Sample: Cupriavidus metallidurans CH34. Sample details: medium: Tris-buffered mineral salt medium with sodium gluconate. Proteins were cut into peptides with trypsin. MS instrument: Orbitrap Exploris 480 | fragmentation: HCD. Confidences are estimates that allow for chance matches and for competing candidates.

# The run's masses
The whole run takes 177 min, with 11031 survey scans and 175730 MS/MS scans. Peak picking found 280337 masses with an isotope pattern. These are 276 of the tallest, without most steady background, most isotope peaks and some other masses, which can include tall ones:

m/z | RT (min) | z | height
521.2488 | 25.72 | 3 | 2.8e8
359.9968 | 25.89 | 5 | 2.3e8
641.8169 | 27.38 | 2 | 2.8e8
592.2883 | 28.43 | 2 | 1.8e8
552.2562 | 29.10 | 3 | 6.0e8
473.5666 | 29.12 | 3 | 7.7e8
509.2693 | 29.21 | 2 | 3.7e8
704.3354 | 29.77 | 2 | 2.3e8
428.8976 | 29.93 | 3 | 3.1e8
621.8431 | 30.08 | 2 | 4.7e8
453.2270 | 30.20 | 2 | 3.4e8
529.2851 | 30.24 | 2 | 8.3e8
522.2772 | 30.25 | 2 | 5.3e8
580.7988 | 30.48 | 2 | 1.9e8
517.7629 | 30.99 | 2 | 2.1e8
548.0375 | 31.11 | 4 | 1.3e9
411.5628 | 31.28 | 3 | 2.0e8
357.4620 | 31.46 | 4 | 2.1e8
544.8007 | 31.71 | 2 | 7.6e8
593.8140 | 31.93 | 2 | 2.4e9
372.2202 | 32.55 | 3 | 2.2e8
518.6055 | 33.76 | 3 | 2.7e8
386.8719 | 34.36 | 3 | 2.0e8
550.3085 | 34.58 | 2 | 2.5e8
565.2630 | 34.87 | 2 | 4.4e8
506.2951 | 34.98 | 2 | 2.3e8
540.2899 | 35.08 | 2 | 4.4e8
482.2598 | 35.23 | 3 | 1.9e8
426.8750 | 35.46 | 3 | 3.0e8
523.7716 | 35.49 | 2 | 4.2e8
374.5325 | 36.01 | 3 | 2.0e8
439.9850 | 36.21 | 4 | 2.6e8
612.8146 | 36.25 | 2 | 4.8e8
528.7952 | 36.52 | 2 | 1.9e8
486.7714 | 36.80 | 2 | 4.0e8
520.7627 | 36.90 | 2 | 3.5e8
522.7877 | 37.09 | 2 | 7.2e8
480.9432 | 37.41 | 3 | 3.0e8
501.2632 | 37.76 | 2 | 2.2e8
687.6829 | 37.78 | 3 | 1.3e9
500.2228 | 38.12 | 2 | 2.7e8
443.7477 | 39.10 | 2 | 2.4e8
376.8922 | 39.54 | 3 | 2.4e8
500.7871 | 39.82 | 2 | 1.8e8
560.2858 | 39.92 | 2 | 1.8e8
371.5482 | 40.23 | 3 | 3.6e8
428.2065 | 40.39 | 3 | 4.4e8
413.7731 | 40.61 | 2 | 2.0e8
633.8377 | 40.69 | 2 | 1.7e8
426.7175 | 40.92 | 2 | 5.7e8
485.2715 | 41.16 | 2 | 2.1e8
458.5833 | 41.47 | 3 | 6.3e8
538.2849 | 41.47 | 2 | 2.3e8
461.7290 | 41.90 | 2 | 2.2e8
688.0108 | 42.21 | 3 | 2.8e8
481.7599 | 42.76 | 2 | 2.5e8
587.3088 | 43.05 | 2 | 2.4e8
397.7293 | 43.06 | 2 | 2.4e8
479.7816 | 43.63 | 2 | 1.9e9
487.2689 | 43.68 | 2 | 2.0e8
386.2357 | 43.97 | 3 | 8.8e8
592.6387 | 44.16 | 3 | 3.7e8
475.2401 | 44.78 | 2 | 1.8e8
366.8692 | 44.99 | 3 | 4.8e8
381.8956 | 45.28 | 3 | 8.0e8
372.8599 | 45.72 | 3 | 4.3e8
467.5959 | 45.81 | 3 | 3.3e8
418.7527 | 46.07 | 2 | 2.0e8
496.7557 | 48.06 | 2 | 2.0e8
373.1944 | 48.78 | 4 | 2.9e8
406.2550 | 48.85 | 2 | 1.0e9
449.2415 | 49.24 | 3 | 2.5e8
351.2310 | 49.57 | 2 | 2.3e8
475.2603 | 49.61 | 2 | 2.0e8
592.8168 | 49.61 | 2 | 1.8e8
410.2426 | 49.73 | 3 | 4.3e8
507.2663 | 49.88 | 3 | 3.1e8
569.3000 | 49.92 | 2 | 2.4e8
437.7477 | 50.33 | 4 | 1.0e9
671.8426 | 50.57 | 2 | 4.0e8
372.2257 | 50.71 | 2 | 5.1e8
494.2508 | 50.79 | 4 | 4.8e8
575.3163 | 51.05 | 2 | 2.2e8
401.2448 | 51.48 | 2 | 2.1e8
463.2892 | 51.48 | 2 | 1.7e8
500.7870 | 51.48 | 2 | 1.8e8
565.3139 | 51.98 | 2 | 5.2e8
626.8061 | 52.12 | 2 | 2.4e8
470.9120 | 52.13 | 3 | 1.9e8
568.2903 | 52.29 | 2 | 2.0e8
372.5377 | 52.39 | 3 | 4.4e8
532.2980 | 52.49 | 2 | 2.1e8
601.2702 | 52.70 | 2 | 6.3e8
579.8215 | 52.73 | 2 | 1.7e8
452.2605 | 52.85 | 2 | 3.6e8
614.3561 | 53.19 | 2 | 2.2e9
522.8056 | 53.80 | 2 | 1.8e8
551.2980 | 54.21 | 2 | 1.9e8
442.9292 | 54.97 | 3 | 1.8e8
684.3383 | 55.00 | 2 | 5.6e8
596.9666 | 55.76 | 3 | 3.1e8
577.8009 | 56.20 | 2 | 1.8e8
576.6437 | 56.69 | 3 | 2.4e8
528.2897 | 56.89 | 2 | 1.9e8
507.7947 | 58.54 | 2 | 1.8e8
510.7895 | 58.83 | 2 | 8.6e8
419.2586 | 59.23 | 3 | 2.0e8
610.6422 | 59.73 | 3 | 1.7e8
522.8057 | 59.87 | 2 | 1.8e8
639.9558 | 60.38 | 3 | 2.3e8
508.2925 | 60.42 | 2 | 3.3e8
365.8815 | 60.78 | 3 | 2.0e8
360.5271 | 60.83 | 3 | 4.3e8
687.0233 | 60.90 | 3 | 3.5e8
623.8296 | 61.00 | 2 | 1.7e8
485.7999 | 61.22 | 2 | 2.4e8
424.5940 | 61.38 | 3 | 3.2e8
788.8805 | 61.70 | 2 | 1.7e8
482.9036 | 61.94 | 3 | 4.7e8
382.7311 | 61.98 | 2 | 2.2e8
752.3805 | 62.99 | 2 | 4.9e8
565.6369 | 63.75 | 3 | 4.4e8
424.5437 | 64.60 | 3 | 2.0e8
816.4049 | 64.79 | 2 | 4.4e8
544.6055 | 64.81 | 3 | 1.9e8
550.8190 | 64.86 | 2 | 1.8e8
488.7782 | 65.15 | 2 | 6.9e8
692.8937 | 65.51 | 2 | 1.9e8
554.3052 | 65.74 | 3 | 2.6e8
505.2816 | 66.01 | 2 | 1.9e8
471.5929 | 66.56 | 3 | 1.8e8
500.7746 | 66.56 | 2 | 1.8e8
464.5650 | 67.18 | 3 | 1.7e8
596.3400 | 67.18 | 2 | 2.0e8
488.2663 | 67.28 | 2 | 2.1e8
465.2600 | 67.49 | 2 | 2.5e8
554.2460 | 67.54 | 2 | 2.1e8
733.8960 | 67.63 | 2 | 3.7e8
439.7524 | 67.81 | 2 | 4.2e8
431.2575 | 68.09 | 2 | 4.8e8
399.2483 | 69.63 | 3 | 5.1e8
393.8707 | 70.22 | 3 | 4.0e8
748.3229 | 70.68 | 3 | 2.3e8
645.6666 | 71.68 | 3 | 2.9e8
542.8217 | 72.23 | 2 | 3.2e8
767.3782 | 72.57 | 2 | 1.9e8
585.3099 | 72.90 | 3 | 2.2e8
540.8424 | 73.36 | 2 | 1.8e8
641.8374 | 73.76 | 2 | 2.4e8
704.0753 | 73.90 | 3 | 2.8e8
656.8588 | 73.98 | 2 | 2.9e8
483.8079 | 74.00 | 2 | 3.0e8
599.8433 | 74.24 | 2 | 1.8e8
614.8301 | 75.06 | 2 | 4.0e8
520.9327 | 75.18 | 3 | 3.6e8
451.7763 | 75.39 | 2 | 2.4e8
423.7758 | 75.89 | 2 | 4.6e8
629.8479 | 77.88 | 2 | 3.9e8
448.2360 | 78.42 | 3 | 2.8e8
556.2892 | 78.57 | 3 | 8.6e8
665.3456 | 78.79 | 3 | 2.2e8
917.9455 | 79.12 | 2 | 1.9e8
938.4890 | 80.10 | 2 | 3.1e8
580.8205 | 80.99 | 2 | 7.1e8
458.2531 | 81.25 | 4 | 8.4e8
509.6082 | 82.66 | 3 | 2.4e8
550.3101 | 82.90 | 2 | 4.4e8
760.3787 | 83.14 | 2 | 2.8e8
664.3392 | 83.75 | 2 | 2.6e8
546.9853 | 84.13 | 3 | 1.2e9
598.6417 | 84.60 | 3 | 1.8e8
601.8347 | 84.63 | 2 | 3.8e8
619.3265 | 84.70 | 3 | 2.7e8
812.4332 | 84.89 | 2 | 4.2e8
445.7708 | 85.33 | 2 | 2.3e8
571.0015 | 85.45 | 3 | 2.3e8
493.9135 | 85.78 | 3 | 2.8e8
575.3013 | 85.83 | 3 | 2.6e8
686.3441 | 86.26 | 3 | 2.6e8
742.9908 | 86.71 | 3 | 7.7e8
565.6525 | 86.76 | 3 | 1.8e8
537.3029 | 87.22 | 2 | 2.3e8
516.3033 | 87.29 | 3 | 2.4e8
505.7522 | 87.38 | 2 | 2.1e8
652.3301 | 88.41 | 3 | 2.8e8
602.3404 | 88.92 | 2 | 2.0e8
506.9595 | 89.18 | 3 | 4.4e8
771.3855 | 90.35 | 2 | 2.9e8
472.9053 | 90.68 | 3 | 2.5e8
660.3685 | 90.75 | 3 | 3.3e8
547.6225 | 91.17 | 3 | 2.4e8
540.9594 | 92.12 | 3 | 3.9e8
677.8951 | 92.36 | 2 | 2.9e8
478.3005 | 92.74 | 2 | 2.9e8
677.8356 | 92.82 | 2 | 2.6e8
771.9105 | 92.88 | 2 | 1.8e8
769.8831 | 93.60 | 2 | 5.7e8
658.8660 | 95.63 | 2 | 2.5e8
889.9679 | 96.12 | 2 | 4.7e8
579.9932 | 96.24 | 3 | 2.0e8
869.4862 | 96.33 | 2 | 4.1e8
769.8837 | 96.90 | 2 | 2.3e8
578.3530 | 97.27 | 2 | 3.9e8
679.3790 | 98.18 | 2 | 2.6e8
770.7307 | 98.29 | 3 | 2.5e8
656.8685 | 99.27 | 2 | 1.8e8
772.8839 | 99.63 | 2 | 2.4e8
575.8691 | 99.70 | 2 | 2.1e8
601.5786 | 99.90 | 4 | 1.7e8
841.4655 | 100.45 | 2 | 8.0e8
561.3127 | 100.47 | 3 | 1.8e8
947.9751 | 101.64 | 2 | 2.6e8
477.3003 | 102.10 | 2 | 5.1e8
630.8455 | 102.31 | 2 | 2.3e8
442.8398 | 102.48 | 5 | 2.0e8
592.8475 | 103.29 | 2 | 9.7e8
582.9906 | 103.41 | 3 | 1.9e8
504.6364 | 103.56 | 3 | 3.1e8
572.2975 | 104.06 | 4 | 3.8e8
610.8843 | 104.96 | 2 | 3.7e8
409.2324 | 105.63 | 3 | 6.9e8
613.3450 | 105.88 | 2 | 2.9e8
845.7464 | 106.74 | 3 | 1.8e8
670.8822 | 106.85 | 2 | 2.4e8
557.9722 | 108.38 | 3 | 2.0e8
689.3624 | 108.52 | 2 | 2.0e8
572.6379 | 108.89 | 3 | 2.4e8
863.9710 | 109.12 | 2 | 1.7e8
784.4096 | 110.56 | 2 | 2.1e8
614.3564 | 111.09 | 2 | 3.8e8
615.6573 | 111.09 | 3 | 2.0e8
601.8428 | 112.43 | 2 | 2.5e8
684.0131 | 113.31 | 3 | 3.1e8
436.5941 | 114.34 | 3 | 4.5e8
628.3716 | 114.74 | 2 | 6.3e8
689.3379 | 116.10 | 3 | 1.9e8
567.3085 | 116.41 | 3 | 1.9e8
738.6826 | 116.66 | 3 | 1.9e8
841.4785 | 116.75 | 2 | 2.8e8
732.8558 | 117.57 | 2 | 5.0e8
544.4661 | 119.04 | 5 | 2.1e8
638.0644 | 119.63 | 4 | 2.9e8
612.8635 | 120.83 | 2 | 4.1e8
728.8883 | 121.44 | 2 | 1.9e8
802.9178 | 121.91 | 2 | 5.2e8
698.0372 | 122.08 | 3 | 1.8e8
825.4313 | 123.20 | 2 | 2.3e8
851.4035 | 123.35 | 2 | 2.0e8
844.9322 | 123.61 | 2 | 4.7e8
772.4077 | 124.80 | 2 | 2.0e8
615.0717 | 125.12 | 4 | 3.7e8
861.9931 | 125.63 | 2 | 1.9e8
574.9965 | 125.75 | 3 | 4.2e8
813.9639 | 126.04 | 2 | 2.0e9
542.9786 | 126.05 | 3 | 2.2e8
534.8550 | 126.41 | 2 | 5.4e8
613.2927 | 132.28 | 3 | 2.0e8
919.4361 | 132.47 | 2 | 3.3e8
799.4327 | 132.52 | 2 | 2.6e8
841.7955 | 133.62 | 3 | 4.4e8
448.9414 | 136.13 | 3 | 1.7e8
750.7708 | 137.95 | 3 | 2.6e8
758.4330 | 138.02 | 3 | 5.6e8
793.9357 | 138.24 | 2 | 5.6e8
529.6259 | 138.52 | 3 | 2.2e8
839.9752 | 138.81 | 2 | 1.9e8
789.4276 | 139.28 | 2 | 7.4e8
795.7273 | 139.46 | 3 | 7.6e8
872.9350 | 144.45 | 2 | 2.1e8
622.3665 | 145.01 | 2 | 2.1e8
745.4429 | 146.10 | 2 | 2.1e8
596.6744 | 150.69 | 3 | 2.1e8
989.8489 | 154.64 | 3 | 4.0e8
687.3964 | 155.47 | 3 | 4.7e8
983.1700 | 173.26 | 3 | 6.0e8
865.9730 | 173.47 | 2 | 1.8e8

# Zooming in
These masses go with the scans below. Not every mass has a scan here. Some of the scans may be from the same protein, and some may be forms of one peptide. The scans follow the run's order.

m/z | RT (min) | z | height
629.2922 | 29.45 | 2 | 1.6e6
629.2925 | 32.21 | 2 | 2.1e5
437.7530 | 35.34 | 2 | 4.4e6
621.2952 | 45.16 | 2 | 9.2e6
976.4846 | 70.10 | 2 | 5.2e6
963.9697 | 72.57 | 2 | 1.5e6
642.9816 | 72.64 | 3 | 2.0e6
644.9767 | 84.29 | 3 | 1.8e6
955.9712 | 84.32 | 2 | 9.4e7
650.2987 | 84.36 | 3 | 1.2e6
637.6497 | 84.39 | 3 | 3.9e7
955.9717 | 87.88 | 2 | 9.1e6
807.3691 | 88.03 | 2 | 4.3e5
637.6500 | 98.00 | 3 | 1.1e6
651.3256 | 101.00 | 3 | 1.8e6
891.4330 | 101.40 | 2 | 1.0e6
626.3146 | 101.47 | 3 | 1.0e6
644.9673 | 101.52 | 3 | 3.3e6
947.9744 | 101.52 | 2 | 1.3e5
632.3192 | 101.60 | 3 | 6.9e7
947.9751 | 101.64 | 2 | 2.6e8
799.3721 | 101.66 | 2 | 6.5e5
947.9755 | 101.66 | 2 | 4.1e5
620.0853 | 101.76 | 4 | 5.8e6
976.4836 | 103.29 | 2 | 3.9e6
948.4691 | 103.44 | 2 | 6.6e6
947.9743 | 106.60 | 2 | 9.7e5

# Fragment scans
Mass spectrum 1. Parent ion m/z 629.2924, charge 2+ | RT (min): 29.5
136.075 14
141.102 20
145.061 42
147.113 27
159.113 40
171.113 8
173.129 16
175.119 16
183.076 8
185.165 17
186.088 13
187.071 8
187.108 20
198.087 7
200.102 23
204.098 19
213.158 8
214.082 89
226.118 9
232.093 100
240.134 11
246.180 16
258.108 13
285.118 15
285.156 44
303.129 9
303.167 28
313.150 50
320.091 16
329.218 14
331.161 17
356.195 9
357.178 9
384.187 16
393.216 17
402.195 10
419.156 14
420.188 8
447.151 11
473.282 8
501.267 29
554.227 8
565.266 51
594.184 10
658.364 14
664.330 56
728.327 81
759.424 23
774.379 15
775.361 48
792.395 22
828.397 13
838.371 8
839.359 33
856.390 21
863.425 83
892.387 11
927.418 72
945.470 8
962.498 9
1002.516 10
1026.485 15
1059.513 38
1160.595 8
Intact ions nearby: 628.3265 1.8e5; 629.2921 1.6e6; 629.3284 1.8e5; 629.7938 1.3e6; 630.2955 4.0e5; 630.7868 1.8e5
Annotated peaks:
147.11,y1 +K
246.18,y2 +V
393.22,y3 +M[Oxidation]
565.27,y5 +GD
728.33,y6 +Y
856.39,y7 +Q
927.42,y8 +A
1026.49,y9 +V
145.06,b2 +SG
232.09,b3 +S
331.16,b4 +V
402.20,b5 +A
329.22,y3-CH4SO
501.27,y5-CH4SO
664.33,y6-CH4SO
838.37,y7-H2O
839.36,y7-NH3
420.19,y7-NH3²⁺
863.43,y8-CH4SO
962.50,y9-CH4SO
214.08,b3-H2O
313.15,b4-H2O
384.19,b5-H2O
204.10,a3
303.17,a4
159.11,int(SV-CO)
171.11,int(VA)
187.11,int(SV)
200.10,int(AQ)
320.09,int(GDM[Oxidation])
419.16,int(GDM[Oxidation]V)
136.08,imm(Y)
First choice: SGSVAQYGDM[Oxidation]VK 99%
Protein: Leucine/isoleucine/valine transporter subunit, periplasmic-binding component of ABC superfamily (livK1, Q1LKG9)

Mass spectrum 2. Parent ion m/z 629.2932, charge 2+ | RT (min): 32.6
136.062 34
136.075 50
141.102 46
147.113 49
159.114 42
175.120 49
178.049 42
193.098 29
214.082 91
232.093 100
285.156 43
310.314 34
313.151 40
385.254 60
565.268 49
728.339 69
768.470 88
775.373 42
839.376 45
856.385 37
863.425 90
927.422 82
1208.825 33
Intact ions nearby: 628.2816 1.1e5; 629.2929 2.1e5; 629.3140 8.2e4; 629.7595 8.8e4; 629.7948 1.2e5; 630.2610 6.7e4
The same precursor as scan 1, but 3 min later. Recurring here: that scan's b3, y1, y5, y7 and y8.
Annotated peaks:
147.11,y1 +K
565.27,y5
856.39,y7 +QY
927.42,y8 +A
232.09,b3 +SGS
863.43,y8-CH4SO
214.08,b3-H2O
313.15,b4-H2O
136.08,imm(Y)
First choice: SGSVAQYGDM[Oxidation]VK 99%
Protein: Leucine/isoleucine/valine transporter subunit, periplasmic-binding component of ABC superfamily (livK1, Q1LKG9)

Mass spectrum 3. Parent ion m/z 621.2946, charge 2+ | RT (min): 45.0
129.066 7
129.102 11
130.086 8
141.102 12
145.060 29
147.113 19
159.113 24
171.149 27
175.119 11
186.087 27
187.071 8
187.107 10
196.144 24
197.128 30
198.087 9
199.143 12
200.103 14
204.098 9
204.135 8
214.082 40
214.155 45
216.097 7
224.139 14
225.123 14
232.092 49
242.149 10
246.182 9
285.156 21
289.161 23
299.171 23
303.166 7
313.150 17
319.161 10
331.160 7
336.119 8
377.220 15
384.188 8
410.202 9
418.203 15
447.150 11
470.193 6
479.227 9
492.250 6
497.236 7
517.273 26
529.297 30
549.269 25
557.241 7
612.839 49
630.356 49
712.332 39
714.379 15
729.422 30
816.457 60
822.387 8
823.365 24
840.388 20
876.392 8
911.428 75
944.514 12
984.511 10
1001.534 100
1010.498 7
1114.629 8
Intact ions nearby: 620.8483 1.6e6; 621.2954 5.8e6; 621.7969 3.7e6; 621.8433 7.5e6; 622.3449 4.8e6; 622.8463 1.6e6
Against scan 1, this peptide measures about 16.00 Da lighter. The peaks in common include scan 1's b2, b3, b4, y1 and y2. Shifted by that mass: scan 1's y3 to 377.22, y5 to 549.27, y6 to 712.33, y7 to 840.39, y8 to 911.43.
Annotated peaks:
147.11,y1 +K
246.18,y2 +V
377.22,y3 +M
492.25,y4 +D
549.27,y5 +G
712.33,y6 +Y
840.39,y7 +Q
911.43,y8 +A
1010.50,y9 +V
145.06,b2 +SG
232.09,b3 +S
331.16,b4 +V
129.10,y1-H2O
130.09,y1-NH3
822.39,y7-H2O
823.37,y7-NH3
497.24,y9-NH3²⁺
214.08,b3-H2O
313.15,b4-H2O
384.19,b5-H2O
204.10,a3
303.17,a4
299.17,int(VAQ)
336.12,int(YGD)
First choice: SGSVAQYGDMVK 99%
Protein: Leucine/isoleucine/valine transporter subunit, periplasmic-binding component of ABC superfamily (livK1, Q1LKG9)

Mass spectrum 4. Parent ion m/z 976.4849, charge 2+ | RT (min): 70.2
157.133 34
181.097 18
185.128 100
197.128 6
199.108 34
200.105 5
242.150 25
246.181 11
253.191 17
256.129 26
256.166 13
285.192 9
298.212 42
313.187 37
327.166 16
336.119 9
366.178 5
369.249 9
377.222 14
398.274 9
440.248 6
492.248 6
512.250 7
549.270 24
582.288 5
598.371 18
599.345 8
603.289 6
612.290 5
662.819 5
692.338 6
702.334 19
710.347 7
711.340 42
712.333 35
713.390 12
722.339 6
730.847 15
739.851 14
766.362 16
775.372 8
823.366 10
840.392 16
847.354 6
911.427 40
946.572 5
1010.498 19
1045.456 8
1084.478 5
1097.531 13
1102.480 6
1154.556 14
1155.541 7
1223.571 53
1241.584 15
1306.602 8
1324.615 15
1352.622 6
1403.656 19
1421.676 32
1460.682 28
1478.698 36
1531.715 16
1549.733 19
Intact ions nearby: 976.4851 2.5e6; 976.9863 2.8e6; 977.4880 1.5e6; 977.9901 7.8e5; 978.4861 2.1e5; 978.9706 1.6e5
Annotated peaks: none
First choice: unknown

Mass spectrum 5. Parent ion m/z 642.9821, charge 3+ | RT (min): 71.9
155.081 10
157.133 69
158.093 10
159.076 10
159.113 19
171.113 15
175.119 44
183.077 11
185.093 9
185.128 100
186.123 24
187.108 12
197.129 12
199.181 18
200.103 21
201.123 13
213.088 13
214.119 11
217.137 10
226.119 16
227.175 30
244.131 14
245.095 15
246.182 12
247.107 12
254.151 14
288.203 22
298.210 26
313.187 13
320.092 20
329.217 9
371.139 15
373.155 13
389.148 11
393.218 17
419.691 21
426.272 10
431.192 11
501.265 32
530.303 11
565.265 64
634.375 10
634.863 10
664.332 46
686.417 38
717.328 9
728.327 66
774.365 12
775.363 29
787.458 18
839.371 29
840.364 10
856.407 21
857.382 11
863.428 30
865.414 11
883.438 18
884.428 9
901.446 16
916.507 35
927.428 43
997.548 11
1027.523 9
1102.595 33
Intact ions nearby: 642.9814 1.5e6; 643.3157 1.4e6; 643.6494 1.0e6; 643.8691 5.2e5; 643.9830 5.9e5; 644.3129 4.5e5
Against scan 2, this peptide measures about 669.35 Da heavier. Shared peaks include that scan's y5 and y8. Moved by the same mass: scan 2's b3 to 901.45 (b10 here).
Annotated peaks:
246.18,y2 +VK
393.22,y3 +M[Oxidation]
565.27,y5 +GD
728.33,y6 +Y
927.43,y8 +AQ
185.13,b2 +IA
298.21,b3 +I
426.27,b5 +AG
901.45,b10
329.22,y3-CH4SO
501.27,y5-CH4SO
664.33,y6-CH4SO
839.37,y7-NH3
419.69,y7-H2O²⁺
863.43,y8-CH4SO
883.44,b10-H2O
157.13,a2
226.12,int(AGP)
244.13,int(GSV)
313.19,int(AIAG)
320.09,int(GDM[Oxidation])
373.16,int(AGPM[Oxidation])
389.15,int(GPM[Oxidation]S)
First choice: IAIAGPM[Oxidation]SGSVAQYGDM[Oxidation]VK 99%
Protein: Leucine/isoleucine/valine transporter subunit, periplasmic-binding component of ABC superfamily (livK1, Q1LKG9)

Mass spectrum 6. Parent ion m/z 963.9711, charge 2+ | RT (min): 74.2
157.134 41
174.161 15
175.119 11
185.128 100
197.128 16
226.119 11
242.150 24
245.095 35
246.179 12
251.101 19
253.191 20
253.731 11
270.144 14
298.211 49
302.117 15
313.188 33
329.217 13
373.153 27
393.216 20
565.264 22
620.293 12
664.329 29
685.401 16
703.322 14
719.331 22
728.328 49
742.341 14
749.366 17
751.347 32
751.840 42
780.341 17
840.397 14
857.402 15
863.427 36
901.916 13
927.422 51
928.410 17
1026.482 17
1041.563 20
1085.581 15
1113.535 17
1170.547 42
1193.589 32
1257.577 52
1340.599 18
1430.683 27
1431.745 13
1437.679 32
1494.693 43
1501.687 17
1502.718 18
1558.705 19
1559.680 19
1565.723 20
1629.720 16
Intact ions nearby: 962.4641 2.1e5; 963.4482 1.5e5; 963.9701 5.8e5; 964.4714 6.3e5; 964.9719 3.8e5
Same neutral mass as scan 5, in a different charge state, but 2 min later. The peaks in common include scan 5's b2, b3, y2, y3, y5, y6 and y8.
Annotated peaks:
246.18,y2 +VK
393.22,y3 +M[Oxidation]
565.26,y5 +GD
728.33,y6 +Y
927.42,y8 +AQ
1026.48,y9 +V
1113.54,y10 +S
1170.55,y11 +G
1257.58,y12 +S
1629.72,y16
185.13,b2 +IA
298.21,b3 +I
329.22,y3-CH4SO
664.33,y6-CH4SO
863.43,y8-CH4SO
620.29,y12-H2O²⁺
1494.69,y15-CH4SO
1565.72,y16-CH4SO
157.13,a2
226.12,int(AGP)
242.15,int(IAG)
245.10,int(PM[Oxidation])
302.12,int(GPM[Oxidation])
313.19,int(AIAG)
373.15,int(AGPM[Oxidation])
First choice: IAIAGPM[Oxidation]SGSVAQYGDM[Oxidation]VK 99%
Protein: Leucine/isoleucine/valine transporter subunit, periplasmic-binding component of ABC superfamily (livK1, Q1LKG9)

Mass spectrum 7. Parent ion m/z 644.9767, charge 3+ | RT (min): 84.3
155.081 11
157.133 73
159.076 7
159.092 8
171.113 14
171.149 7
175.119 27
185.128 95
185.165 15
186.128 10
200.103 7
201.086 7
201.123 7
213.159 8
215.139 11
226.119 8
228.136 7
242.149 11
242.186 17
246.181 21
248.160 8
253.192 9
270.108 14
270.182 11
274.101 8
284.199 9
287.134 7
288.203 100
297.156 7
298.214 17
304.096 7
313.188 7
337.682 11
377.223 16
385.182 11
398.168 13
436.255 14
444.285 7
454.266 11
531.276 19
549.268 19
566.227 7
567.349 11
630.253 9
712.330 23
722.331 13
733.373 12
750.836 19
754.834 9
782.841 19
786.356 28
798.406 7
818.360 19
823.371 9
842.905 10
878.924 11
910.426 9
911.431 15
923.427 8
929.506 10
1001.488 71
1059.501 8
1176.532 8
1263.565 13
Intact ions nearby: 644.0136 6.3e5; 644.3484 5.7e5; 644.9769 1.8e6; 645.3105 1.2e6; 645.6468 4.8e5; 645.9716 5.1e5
Annotated peaks: none
First choice: unknown

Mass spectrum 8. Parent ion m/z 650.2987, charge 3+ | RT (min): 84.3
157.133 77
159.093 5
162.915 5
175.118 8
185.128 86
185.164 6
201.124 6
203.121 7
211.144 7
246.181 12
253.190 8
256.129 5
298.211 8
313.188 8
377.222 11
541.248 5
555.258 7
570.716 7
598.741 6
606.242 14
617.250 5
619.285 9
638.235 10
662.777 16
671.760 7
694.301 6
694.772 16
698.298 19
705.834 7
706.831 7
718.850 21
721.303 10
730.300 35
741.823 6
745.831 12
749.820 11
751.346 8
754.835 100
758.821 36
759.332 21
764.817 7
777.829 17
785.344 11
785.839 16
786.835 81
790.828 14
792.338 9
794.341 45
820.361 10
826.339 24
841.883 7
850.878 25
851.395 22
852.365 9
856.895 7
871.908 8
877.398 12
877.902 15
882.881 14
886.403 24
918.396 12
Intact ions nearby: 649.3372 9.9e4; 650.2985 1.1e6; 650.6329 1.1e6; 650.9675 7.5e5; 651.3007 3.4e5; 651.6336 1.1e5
Annotated peaks:
246.18,y2 +VK
377.22,y3 +M
790.83,y15²⁺
826.34,y16²⁺ +A
882.88,y17²⁺ +I
918.40,y18²⁺ +A
185.13,b2 +IA
298.21,b3 +I
758.82,y15-CH4SO²⁺
794.34,y16-CH4SO²⁺
850.88,y17-CH4SO²⁺
886.40,y18-CH4SO²⁺
157.13,a2
313.19,int(AIAG)
First choice: IAIAGPM[Oxidation]SGSVAQYGDMVK with a calcium ion in place of two protons (+37.947 Da); the site is not settled 35%
Protein: Leucine/isoleucine/valine transporter subunit, periplasmic-binding component of ABC superfamily (livK1, Q1LKG9), if the peptide is right

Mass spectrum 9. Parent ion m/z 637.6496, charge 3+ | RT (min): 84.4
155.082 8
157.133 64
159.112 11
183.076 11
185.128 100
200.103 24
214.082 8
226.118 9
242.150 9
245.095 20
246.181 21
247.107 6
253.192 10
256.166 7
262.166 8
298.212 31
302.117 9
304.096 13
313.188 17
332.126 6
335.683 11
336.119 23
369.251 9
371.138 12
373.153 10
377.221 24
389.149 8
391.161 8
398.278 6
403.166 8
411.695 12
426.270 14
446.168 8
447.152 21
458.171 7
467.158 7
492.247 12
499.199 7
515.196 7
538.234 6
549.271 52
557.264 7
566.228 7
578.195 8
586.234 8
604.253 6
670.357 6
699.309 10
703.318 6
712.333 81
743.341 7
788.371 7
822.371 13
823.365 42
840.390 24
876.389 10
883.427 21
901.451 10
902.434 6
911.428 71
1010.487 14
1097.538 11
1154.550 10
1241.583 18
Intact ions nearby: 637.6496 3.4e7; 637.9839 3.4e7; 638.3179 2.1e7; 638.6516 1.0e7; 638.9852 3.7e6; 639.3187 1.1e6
Relative to scan 5, this peptide measures about 16.00 Da lighter. Shared peaks include that scan's b2, b3, b5, b10 and y2. Moved by the same mass: that scan's y3 to 377.22, y5 to 549.27, y6 to 712.33, y8 to 911.43.
Annotated peaks:
246.18,y2 +VK
377.22,y3 +M
492.25,y4 +D
549.27,y5 +G
712.33,y6 +Y
840.39,y7 +Q
911.43,y8 +A
1010.49,y9 +V
1097.54,y10 +S
1154.55,y11 +G
1241.58,y12 +S
743.34,y14²⁺ +PM[Oxidation]
185.13,b2 +IA
298.21,b3 +I
369.25,b4 +A
426.27,b5 +G
670.36,b7 +PM[Oxidation]
901.45,b10 +SGS
822.37,y7-H2O
823.37,y7-NH3
411.70,y7-H2O²⁺
883.43,b10-H2O
157.13,a2
398.28,a5
155.08,int(GP)
200.10,int(AQ)
226.12,int(AGP)
242.15,int(IAG)
245.10,int(PM[Oxidation])
256.17,int(AIA)
302.12,int(GPM[Oxidation])
304.10,int(GDM)
313.19,int(AIAG)
332.13,int(PM[Oxidation]S)
336.12,int(YGD)
373.15,int(AGPM[Oxidation])
389.15,int(GPM[Oxidation]S)
403.17,int(GDMV)
467.16,int(YGDM)
First choice: IAIAGPM[Oxidation]SGSVAQYGDMVK 99%
Protein: Leucine/isoleucine/valine transporter subunit, periplasmic-binding component of ABC superfamily (livK1, Q1LKG9)

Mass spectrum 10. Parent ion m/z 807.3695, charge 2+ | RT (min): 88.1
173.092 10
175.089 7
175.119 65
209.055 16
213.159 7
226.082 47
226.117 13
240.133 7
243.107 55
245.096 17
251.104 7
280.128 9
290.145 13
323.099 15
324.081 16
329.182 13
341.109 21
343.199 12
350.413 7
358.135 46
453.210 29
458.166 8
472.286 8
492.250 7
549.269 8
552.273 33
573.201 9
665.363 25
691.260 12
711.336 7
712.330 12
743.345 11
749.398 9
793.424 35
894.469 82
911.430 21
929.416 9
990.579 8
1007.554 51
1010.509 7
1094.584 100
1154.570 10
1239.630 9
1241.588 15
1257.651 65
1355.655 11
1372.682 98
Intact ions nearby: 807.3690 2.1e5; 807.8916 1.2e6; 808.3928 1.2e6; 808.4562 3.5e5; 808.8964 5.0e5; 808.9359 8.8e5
Compared with scan 9, this peptide measures about 297.20 Da lighter. Shared peaks include scan 9's y4, y5, y6, y8, y9, y11, y12 and y14²⁺.
Annotated peaks:
492.25,y4
549.27,y5 +G
712.33,y6 +Y
911.43,y8 +AQ
1010.51,y9 +V
1154.57,y11 +GS
1241.59,y12 +S
743.35,y14²⁺ +PM[Oxidation]
226.12,b3 +AGP
453.21,b6-CH4SO
First choice: AGPM[Oxidation]SGSVAQYGDMVK 90%
Protein: Leucine/isoleucine/valine transporter subunit, periplasmic-binding component of ABC superfamily (livK1, Q1LKG9)

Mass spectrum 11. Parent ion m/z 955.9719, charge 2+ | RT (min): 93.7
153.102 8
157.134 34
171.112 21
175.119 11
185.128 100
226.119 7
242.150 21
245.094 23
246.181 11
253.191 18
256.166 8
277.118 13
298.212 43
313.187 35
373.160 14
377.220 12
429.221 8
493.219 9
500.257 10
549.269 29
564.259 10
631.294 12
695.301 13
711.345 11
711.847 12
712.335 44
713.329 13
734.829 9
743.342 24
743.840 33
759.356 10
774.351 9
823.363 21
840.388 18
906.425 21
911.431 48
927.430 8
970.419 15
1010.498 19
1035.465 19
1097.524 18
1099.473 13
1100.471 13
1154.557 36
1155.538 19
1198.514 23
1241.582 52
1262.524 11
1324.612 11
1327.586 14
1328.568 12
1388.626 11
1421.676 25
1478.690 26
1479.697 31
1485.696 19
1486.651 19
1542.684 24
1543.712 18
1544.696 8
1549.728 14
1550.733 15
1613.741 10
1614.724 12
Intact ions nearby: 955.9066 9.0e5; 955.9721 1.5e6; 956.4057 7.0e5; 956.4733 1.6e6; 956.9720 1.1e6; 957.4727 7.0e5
Same neutral mass as scan 9, in a different charge state, but 9 min later. The peaks in common include scan 9's y6, y7, y8, y9, y10, y11, y12 and y14²⁺.
Annotated peaks:
246.18,y2 +VK
377.22,y3 +M
549.27,y5 +GD
712.34,y6 +Y
840.39,y7 +Q
911.43,y8 +A
1010.50,y9 +V
1097.52,y10 +S
1154.56,y11 +G
1241.58,y12 +S
1388.63,y13 +M[Oxidation]
1485.70,y14 +P
743.34,y14²⁺
1542.68,y15 +G
1613.74,y16 +A
185.13,b2 +IA
298.21,b3 +I
695.30,y6-NH3
823.36,y7-NH3
1324.61,y13-CH4SO
1421.68,y14-CH4SO
734.83,y14-NH3²⁺
1478.69,y15-CH4SO
1549.73,y16-CH4SO
157.13,a2
226.12,int(AGP)
242.15,int(IAG)
245.09,int(PM[Oxidation])
256.17,int(AIA)
313.19,int(AIAG)
743.84,y14²⁺ iso1
1479.70,y15-CH4SO iso1
1550.73,y16-CH4SO iso1
First choice: IAIAGPM[Oxidation]SGSVAQYGDMVK 99%
Protein: Leucine/isoleucine/valine transporter subunit, periplasmic-binding component of ABC superfamily (livK1, Q1LKG9)
Further peaks fit a co-eluting peptide: AVSDFEYEFQMAGM[Oxidation]NR/2 at m/z 955.91, with b2 171.11, y1 175.12, y4 493.22, y5 564.26, y8 970.42, y10 1262.52

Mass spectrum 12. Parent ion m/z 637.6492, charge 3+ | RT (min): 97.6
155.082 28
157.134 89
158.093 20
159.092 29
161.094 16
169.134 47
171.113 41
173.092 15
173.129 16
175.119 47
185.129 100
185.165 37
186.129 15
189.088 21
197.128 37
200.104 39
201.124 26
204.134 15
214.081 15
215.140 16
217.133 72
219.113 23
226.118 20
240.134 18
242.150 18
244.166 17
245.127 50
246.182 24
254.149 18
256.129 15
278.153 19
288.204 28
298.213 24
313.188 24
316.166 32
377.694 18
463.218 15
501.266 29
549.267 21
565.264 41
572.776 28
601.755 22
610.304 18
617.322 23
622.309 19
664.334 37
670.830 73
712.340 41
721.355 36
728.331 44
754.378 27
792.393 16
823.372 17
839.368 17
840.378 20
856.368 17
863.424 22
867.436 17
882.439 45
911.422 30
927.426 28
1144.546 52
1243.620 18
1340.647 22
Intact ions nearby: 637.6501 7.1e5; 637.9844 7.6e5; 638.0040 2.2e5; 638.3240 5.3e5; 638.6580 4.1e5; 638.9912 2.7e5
Same precursor as scan 9, but 13 min later. A modification may sit on another residue here, which would move the fragments between the two sites. Shared peaks include that scan's b2, b3 and y2.
Annotated peaks:
246.18,y2 +VK
565.26,y5 +GDM[Oxidation]
728.33,y6 +Y
927.43,y8 +AQ
185.13,b2 +IA
298.21,b3 +I
501.27,y5-CH4SO
664.33,y6-CH4SO
792.39,y7-CH4SO
839.37,y7-NH3
863.42,y8-CH4SO
867.44,b10-H2O
157.13,a2
226.12,int(AGP)
242.15,int(IAG)
313.19,int(AIAG)
First choice: IAIAGPMSGSVAQYGDM[Oxidation]VK 90%
Protein: Leucine/isoleucine/valine transporter subunit, periplasmic-binding component of ABC superfamily (livK1, Q1LKG9)
Further peaks fit a co-eluting peptide: GVPFATPVFDGAHEAEIR/3 at m/z 638.32, with y1 175.12, b3 254.15, y2 288.20, y5 617.32, y8 882.44, y10 1144.55

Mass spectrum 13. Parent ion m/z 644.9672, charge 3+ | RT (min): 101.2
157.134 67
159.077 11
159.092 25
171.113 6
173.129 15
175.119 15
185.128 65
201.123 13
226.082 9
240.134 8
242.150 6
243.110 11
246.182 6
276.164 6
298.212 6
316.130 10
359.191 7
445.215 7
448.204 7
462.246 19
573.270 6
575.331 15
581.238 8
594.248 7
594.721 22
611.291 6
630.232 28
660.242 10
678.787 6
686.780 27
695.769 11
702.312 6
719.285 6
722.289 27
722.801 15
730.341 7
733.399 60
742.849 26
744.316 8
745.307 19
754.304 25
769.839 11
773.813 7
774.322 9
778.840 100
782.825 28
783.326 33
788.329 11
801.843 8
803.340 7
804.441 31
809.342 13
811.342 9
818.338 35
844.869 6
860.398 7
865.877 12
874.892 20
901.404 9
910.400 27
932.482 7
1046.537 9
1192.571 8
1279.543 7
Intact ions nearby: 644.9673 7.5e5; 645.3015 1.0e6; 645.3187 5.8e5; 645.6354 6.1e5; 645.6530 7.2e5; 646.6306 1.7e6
Annotated peaks:
246.18,y2 +VK
1279.54,y12
754.30,y14²⁺ +PM
782.83,y15²⁺ +G
818.34,y16²⁺ +A
874.89,y17²⁺ +I
910.40,y18²⁺ +A
185.13,b2 +IA
298.21,b3 +I
745.31,y14-H2O²⁺
773.81,y15-H2O²⁺
774.32,y15-NH3²⁺
809.34,y16-H2O²⁺
865.88,y17-H2O²⁺
901.40,y18-H2O²⁺
157.13,a2
242.15,int(IAG)
316.13,int(PMS)
783.33,y15²⁺ iso1
First choice: IAIAGPMSGSVAQYGDMVK, carrying a calcium ion in place of two protons (+37.947 Da) at an undetermined site 40%
Protein: Leucine/isoleucine/valine transporter subunit, periplasmic-binding component of ABC superfamily (livK1, Q1LKG9), if the peptide is right

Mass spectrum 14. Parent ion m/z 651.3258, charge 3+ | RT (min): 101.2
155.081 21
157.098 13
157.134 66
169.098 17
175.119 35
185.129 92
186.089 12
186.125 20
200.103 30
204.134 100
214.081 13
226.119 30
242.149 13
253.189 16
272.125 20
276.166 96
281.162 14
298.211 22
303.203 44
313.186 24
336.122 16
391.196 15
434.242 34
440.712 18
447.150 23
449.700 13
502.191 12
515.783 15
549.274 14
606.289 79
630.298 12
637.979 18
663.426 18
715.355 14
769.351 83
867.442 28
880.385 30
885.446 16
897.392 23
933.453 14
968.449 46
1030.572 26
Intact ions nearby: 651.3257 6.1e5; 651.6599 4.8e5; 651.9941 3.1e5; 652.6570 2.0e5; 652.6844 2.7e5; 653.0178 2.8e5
Annotated peaks: none
First choice: not identified

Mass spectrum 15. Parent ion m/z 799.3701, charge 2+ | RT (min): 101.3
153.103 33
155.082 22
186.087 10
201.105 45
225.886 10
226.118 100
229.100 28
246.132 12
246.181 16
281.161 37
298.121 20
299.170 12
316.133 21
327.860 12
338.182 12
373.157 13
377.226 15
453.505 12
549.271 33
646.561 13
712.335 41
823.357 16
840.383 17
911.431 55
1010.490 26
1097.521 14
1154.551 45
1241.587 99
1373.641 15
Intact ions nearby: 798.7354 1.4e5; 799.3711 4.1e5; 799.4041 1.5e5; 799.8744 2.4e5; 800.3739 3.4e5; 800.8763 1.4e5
Compared with scan 10, the neutral mass is about 16.00 Da lighter. Recurring here: that scan's b3, y5, y6, y8, y9, y11 and y12.
Annotated peaks:
246.18,y2 +VK
377.23,y3 +M
549.27,y5 +GD
712.34,y6 +Y
840.38,y7 +Q
911.43,y8 +A
1010.49,y9 +V
1097.52,y10 +S
1154.55,y11 +G
1241.59,y12 +S
226.12,b3 +AGP
823.36,y7-NH3
155.08,int(GP)
201.11,int(PM-CO)
229.10,int(PM)
298.12,int(PMS-H2O)
299.17,int(VAQ)
316.13,int(PMS)
First choice: AGPMSGSVAQYGDMVK 99%
Protein: Leucine/isoleucine/valine transporter subunit, periplasmic-binding component of ABC superfamily (livK1, Q1LKG9)

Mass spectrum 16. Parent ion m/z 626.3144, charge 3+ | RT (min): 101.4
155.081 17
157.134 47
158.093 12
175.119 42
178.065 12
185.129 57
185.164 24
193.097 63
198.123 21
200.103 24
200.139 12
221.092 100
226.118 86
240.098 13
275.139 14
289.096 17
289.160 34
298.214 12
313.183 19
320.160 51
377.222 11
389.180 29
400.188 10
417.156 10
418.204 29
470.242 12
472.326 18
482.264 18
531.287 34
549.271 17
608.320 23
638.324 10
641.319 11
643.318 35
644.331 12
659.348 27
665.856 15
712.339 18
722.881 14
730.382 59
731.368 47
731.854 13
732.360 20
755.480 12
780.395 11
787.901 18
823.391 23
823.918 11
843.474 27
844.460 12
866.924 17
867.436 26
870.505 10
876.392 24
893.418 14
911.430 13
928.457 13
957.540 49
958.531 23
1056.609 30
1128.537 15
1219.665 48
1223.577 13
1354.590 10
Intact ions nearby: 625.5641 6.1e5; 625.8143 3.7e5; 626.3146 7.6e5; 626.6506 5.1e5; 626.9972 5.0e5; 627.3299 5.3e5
Annotated peaks:
377.22,y3 +MVK
549.27,y5 +GD
275.14,y5²⁺
712.34,y6 +Y
911.43,y8 +AQ
1223.58,y12
185.13,b2 +IA
298.21,b3 +I
867.44,b10
893.42,y8-H2O
157.13,a2
First choice: IAIAGPMSGS[Dehydrated]VAQYGDMVK 45%; IAIAGPMS[Dehydrated]GSVAQYGDMVK 40%
Protein: Leucine/isoleucine/valine transporter subunit, periplasmic-binding component of ABC superfamily (livK1, Q1LKG9)

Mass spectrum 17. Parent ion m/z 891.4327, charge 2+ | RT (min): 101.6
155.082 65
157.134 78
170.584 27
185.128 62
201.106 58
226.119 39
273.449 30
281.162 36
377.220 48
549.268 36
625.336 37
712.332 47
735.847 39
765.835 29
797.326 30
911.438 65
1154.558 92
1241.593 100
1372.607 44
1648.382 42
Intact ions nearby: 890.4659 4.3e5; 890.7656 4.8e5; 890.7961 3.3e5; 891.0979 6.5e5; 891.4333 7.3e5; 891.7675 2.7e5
Against scan 15, the neutral mass is about 184.13 Da heavier. The peaks in common include scan 15's y3, y5, y6, y8, y11 and y12.
Annotated peaks:
377.22,y3 +MVK
549.27,y5 +GD
712.33,y6 +Y
911.44,y8 +AQ
1154.56,y11 +GSV
1241.59,y12 +S
1372.61,y13 +M
185.13,b2 +AI
157.13,a2
155.08,int(GP)
226.12,int(AGP)
First choice: AIAGPMSGSVAQYGDMVK 90%
Protein: Leucine/isoleucine/valine transporter subunit, periplasmic-binding component of ABC superfamily (livK1, Q1LKG9)

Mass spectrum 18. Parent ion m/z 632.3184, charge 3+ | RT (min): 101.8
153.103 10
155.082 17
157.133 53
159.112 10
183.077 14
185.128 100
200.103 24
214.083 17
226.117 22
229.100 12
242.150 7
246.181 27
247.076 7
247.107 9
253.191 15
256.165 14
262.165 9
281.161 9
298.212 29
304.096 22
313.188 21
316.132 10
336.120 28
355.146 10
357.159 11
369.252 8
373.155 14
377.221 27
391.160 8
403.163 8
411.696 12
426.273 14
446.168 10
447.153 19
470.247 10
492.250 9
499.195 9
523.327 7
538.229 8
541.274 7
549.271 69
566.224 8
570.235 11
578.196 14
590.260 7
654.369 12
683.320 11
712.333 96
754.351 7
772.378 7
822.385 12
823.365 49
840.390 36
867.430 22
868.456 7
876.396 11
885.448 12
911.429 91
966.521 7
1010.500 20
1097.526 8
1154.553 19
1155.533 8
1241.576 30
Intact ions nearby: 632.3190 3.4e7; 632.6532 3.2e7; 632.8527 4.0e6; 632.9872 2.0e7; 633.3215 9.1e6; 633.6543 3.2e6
Relative to scan 12, this peptide measures about 15.99 Da lighter. Shared peaks include that scan's b2, b3 and y2. Moved by the same mass: that scan's y5 to 549.27, y6 to 712.33, y8 to 911.43.
Annotated peaks:
246.18,y2 +VK
377.22,y3 +M
492.25,y4 +D
549.27,y5 +G
712.33,y6 +Y
840.39,y7 +Q
911.43,y8 +A
1010.50,y9 +V
1097.53,y10 +S
1154.55,y11 +G
1241.58,y12 +S
185.13,b2 +IA
298.21,b3 +I
369.25,b4 +A
426.27,b5 +G
523.33,b6 +P
654.37,b7 +M
885.45,b10 +SGS
822.39,y7-H2O
823.37,y7-NH3
411.70,y7-H2O²⁺
867.43,b10-H2O
966.52,b11-H2O
157.13,a2
155.08,int(GP)
200.10,int(AQ)
226.12,int(AGP)
229.10,int(PM)
242.15,int(IAG)
247.08,int(DM)
256.17,int(AIA)
304.10,int(GDM)
313.19,int(AIAG)
316.13,int(PMS)
336.12,int(YGD)
357.16,int(AGPM)
373.16,int(GPMS)
403.16,int(GDMV)
First choice: IAIAGPMSGSVAQYGDMVK 99%
Protein: Leucine/isoleucine/valine transporter subunit, periplasmic-binding component of ABC superfamily (livK1, Q1LKG9)

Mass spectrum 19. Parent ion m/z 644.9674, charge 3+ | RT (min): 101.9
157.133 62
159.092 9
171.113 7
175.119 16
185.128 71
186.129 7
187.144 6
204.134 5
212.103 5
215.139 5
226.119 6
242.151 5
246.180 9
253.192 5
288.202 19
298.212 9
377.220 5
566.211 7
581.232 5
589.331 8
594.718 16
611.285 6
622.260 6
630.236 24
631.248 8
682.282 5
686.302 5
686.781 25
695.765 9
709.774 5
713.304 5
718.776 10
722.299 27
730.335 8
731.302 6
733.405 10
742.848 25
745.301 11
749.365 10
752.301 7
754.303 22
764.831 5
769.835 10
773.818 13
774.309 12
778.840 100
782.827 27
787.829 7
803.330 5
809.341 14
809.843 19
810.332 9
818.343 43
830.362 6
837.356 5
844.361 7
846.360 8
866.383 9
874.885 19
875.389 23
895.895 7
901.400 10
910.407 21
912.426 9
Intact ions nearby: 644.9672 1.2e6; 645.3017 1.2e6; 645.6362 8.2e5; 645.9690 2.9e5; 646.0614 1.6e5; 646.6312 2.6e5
Annotated peaks:
246.18,y2 +VK
377.22,y3 +M
782.83,y15²⁺
818.34,y16²⁺ +A
874.89,y17²⁺ +I
910.41,y18²⁺ +A
185.13,b2 +IA
298.21,b3 +I
773.82,y15-H2O²⁺
774.31,y15-NH3²⁺
809.34,y16-H2O²⁺
901.40,y18-H2O²⁺
157.13,a2
171.11,int(VA)
226.12,int(AGP)
242.15,int(IAG)
186.13,b2 iso1
809.84,y16-H2O²⁺ iso1
875.39,y17²⁺ iso1
First choice: IAIAGPMSGSVAQYGDMVK, carrying a calcium ion in place of two protons (+37.947 Da) at an undetermined site 40%
Protein: Leucine/isoleucine/valine transporter subunit, periplasmic-binding component of ABC superfamily (livK1, Q1LKG9), if the peptide is right

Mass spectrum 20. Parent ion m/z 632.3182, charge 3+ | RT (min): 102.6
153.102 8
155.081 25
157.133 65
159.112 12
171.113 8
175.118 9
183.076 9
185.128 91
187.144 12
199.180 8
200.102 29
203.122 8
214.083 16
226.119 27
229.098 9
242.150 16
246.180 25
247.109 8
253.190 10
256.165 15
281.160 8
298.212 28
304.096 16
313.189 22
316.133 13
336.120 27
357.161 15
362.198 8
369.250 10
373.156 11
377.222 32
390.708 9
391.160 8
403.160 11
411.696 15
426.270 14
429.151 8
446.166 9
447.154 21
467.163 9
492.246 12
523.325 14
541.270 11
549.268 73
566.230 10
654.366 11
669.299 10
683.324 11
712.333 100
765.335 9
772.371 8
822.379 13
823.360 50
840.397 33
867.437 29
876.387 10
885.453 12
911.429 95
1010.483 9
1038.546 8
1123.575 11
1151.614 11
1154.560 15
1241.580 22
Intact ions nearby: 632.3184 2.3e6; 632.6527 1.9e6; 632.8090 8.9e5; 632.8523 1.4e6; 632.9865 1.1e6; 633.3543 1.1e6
Same precursor as scan 18. Shared peaks include scan 18's y4, y5, y6, y7, y8, y9, y11 and y12.
Annotated peaks:
246.18,y2 +VK
377.22,y3 +M
492.25,y4 +D
549.27,y5 +G
712.33,y6 +Y
840.40,y7 +Q
911.43,y8 +A
1010.48,y9 +V
1154.56,y11 +GS
1241.58,y12 +S
185.13,b2 +IA
298.21,b3 +I
369.25,b4 +A
426.27,b5 +G
523.33,b6 +P
654.37,b7 +M
885.45,b10 +SGS
822.38,y7-H2O
823.36,y7-NH3
411.70,y7-H2O²⁺
867.44,b10-H2O
157.13,a2
155.08,int(GP)
171.11,int(VA)
200.10,int(AQ)
226.12,int(AGP)
229.10,int(PM)
242.15,int(IAG)
256.17,int(AIA)
304.10,int(GDM)
313.19,int(AIAG)
316.13,int(PMS)
336.12,int(YGD)
357.16,int(AGPM)
373.16,int(GPMS)
467.16,int(YGDM)
First choice: IAIAGPMSGSVAQYGDMVK 99%
Protein: Leucine/isoleucine/valine transporter subunit, periplasmic-binding component of ABC superfamily (livK1, Q1LKG9)

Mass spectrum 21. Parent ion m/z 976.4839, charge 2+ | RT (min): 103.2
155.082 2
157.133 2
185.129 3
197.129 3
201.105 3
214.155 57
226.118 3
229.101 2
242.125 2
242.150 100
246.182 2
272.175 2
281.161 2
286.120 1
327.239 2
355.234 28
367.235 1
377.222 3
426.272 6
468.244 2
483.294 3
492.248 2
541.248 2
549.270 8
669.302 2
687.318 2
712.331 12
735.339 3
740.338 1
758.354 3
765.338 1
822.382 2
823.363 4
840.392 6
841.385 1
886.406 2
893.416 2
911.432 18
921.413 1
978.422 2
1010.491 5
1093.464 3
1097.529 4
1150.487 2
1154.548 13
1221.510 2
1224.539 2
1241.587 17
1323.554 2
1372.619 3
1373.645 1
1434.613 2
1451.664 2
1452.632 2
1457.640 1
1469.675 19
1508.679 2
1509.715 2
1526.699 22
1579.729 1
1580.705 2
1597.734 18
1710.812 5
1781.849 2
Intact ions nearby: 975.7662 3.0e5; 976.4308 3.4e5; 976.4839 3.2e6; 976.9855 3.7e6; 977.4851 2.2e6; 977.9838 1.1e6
Compared with scan 18, this peptide measures about 57.02 Da heavier. Recurring here: that scan's y5, y6, y7, y8, y9, y10, y11 and y12. Moved by the same mass: that scan's b2 to 242.15, b3 to 355.23, b4 to 426.27, b5 to 483.29.
Annotated peaks:
246.18,y2 +VK
377.22,y3 +M
492.25,y4 +D
549.27,y5 +G
712.33,y6 +Y
840.39,y7 +Q
911.43,y8 +A
1010.49,y9 +V
1097.53,y10 +S
1154.55,y11 +G
1241.59,y12 +S
1372.62,y13 +M
1469.68,y14 +P
735.34,y14²⁺
1526.70,y15 +G
1597.73,y16 +A
1710.81,y17 +I
1781.85,y18 +A
242.15,b2 +[Carbamidomethyl]-IA
355.23,b3 +I
426.27,b4 +A
483.29,b5 +G
822.38,y7-H2O
823.36,y7-NH3
893.42,y8-H2O
1224.54,y12-NH3
1451.66,y14-H2O
1452.63,y14-NH3
1508.68,y15-H2O
1579.73,y16-H2O
1580.71,y16-NH3
214.16,a2
327.24,a3
155.08,int(GP)
157.13,int(AI-CO)
185.13,int(AI)
201.11,int(PM-CO)
226.12,int(AGP)
229.10,int(PM)
286.12,int(GPM)
First choice: [Carbamidomethyl]-IAIAGPMSGSVAQYGDMVK 80%
Protein: Leucine/isoleucine/valine transporter subunit, periplasmic-binding component of ABC superfamily (livK1, Q1LKG9), if the peptide is right

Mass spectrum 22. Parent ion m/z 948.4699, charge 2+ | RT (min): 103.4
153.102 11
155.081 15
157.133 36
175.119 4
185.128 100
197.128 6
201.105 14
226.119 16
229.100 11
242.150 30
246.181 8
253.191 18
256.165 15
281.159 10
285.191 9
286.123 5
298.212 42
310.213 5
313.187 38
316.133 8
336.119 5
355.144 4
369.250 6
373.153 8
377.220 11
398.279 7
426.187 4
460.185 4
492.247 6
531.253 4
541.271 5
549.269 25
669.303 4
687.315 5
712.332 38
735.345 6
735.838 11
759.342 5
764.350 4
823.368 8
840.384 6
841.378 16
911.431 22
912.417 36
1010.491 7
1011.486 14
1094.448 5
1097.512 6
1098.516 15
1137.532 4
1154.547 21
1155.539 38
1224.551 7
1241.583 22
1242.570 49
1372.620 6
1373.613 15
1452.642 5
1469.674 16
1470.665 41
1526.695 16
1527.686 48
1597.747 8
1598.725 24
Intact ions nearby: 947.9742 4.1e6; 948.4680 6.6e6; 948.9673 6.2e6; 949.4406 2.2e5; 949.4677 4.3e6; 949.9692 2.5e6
Compared with scan 18, this peptide measures about 0.99 Da heavier. Recurring here: scan 18's b2, b3, b4, y2, y3, y4, y5 and y6. Shifted by that mass: that scan's y7 to 841.38, y8 to 912.42, y9 to 1011.49, y10 to 1098.52, y11 to 1155.54.
Annotated peaks:
246.18,y2 +VK
377.22,y3 +M
492.25,y4 +D
549.27,y5 +G
712.33,y6 +Y
841.38,y7 +Q[Deamidated]
912.42,y8 +A
1011.49,y9 +V
1098.52,y10 +S
1155.54,y11 +G
1242.57,y12 +S
1373.61,y13 +M
687.32,y13²⁺
1470.67,y14 +P
735.84,y14²⁺
1527.69,y15 +G
764.35,y15²⁺
1598.73,y16 +A
185.13,b2 +IA
298.21,b3 +I
369.25,b4 +A
823.37,y7-H2O
1137.53,y11-H2O
1224.55,y12-H2O
1452.64,y14-H2O
157.13,a2
155.08,int(GP)
201.11,int(PM-CO)
226.12,int(AGP)
229.10,int(PM)
242.15,int(IAG)
256.17,int(AIA)
286.12,int(GPM)
313.19,int(AIAG)
316.13,int(PMS)
336.12,int(YGD)
373.15,int(GPMS)
460.19,int(PMSGS)
First choice: IAIAGPMSGSVAQ[Deamidated]YGDMVK 99%
Protein: Leucine/isoleucine/valine transporter subunit, periplasmic-binding component of ABC superfamily (livK1, Q1LKG9)

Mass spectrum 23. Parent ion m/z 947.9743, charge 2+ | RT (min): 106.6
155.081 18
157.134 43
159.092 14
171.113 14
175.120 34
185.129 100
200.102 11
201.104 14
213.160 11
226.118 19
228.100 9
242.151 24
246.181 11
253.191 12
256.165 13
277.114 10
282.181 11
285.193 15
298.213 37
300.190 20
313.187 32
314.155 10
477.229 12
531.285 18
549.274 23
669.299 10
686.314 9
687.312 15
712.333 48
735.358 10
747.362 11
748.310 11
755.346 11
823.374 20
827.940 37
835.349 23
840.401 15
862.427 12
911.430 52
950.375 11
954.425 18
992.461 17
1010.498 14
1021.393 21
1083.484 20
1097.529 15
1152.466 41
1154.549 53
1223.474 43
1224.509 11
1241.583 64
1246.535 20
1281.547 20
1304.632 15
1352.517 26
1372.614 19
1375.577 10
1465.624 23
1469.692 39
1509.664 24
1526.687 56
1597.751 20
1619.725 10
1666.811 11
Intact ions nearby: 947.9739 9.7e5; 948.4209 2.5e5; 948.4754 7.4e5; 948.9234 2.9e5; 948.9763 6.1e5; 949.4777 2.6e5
Same neutral mass as scan 18, in a different charge state, but 5 min later. Recurring here: that scan's y2, y5, y6, y8, y9, y10, y11 and y12.
Annotated peaks:
246.18,y2 +VK
549.27,y5 +GDM
712.33,y6 +Y
911.43,y8 +AQ
1010.50,y9 +V
1097.53,y10 +S
1154.55,y11 +G
1241.58,y12 +S
1372.61,y13 +M
1526.69,y15 +GP
185.13,b2 +IA
298.21,b3 +I
1509.66,y15-NH3
755.35,y15-NH3²⁺
157.13,a2
155.08,int(GP)
171.11,int(VA)
200.10,int(AQ)
226.12,int(AGP)
242.15,int(IAG)
256.17,int(AIA)
313.19,int(AIAG)
First choice: IAIAGPMSGSVAQYGDMVK 99%
Protein: Leucine/isoleucine/valine transporter subunit, periplasmic-binding component of ABC superfamily (livK1, Q1LKG9)

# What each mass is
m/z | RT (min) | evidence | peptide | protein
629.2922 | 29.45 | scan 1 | SGSVAQYGDM[Oxidation]VK | livK1
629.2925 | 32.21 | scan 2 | SGSVAQYGDM[Oxidation]VK | livK1
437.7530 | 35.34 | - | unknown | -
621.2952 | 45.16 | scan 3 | SGSVAQYGDMVK | livK1
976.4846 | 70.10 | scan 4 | unknown | -
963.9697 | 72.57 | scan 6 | IAIAGPM[Oxidation]SGSVAQYGDM[Oxidation]VK | livK1
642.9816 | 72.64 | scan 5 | IAIAGPM[Oxidation]SGSVAQYGDM[Oxidation]VK | livK1
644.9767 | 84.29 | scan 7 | unknown | -
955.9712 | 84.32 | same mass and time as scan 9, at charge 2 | IAIAGPM[Oxidation]SGSVAQYGDMVK | livK1
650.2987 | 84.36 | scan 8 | IAIAGPM[Oxidation]SGSVAQYGDMVK + a calcium ion in place of two protons (+37.947 Da) (site open) (only a guess) | livK1, if the peptide is right
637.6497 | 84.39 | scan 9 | IAIAGPM[Oxidation]SGSVAQYGDMVK | livK1
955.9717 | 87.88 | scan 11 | IAIAGPM[Oxidation]SGSVAQYGDMVK | livK1
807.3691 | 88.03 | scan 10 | AGPM[Oxidation]SGSVAQYGDMVK | livK1
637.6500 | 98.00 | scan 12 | IAIAGPMSGSVAQYGDM[Oxidation]VK | livK1
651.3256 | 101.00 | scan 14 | unknown | -
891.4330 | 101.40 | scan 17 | AIAGPMSGSVAQYGDMVK | livK1
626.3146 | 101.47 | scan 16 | IAIAGPMSGS[Dehydrated]VAQYGDMVK (site uncertain) | livK1
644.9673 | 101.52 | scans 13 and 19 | IAIAGPMSGSVAQYGDMVK with a calcium ion in place of two protons (+37.947 Da) (unlocalised) (only a guess) | livK1, if the peptide is right
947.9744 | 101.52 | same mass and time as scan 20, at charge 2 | IAIAGPMSGSVAQYGDMVK | livK1
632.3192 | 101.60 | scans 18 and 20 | IAIAGPMSGSVAQYGDMVK | livK1
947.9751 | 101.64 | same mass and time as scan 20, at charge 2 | IAIAGPMSGSVAQYGDMVK | livK1
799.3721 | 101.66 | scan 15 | AGPMSGSVAQYGDMVK | livK1
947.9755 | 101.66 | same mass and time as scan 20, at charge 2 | IAIAGPMSGSVAQYGDMVK | livK1
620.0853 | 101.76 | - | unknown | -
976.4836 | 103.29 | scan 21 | [Carbamidomethyl]-IAIAGPMSGSVAQYGDMVK (uncertain) | livK1, if the peptide is right
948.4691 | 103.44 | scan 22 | IAIAGPMSGSVAQ[Deamidated]YGDMVK | livK1
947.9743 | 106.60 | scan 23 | IAIAGPMSGSVAQYGDMVK | livK1

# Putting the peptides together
- Scans 1, 2, 3, 5, 6, 9, 10, 11, 12, 15, 16, 17, 18, 20, 22 and 23: 4 peptides of Leucine/isoleucine/valine transporter subunit, periplasmic-binding component of ABC superfamily (livK1, Q1LKG9). These scans cover residues 33-51 of its 375 residues. Scans 8, 13, 19 and 21 may belong here too.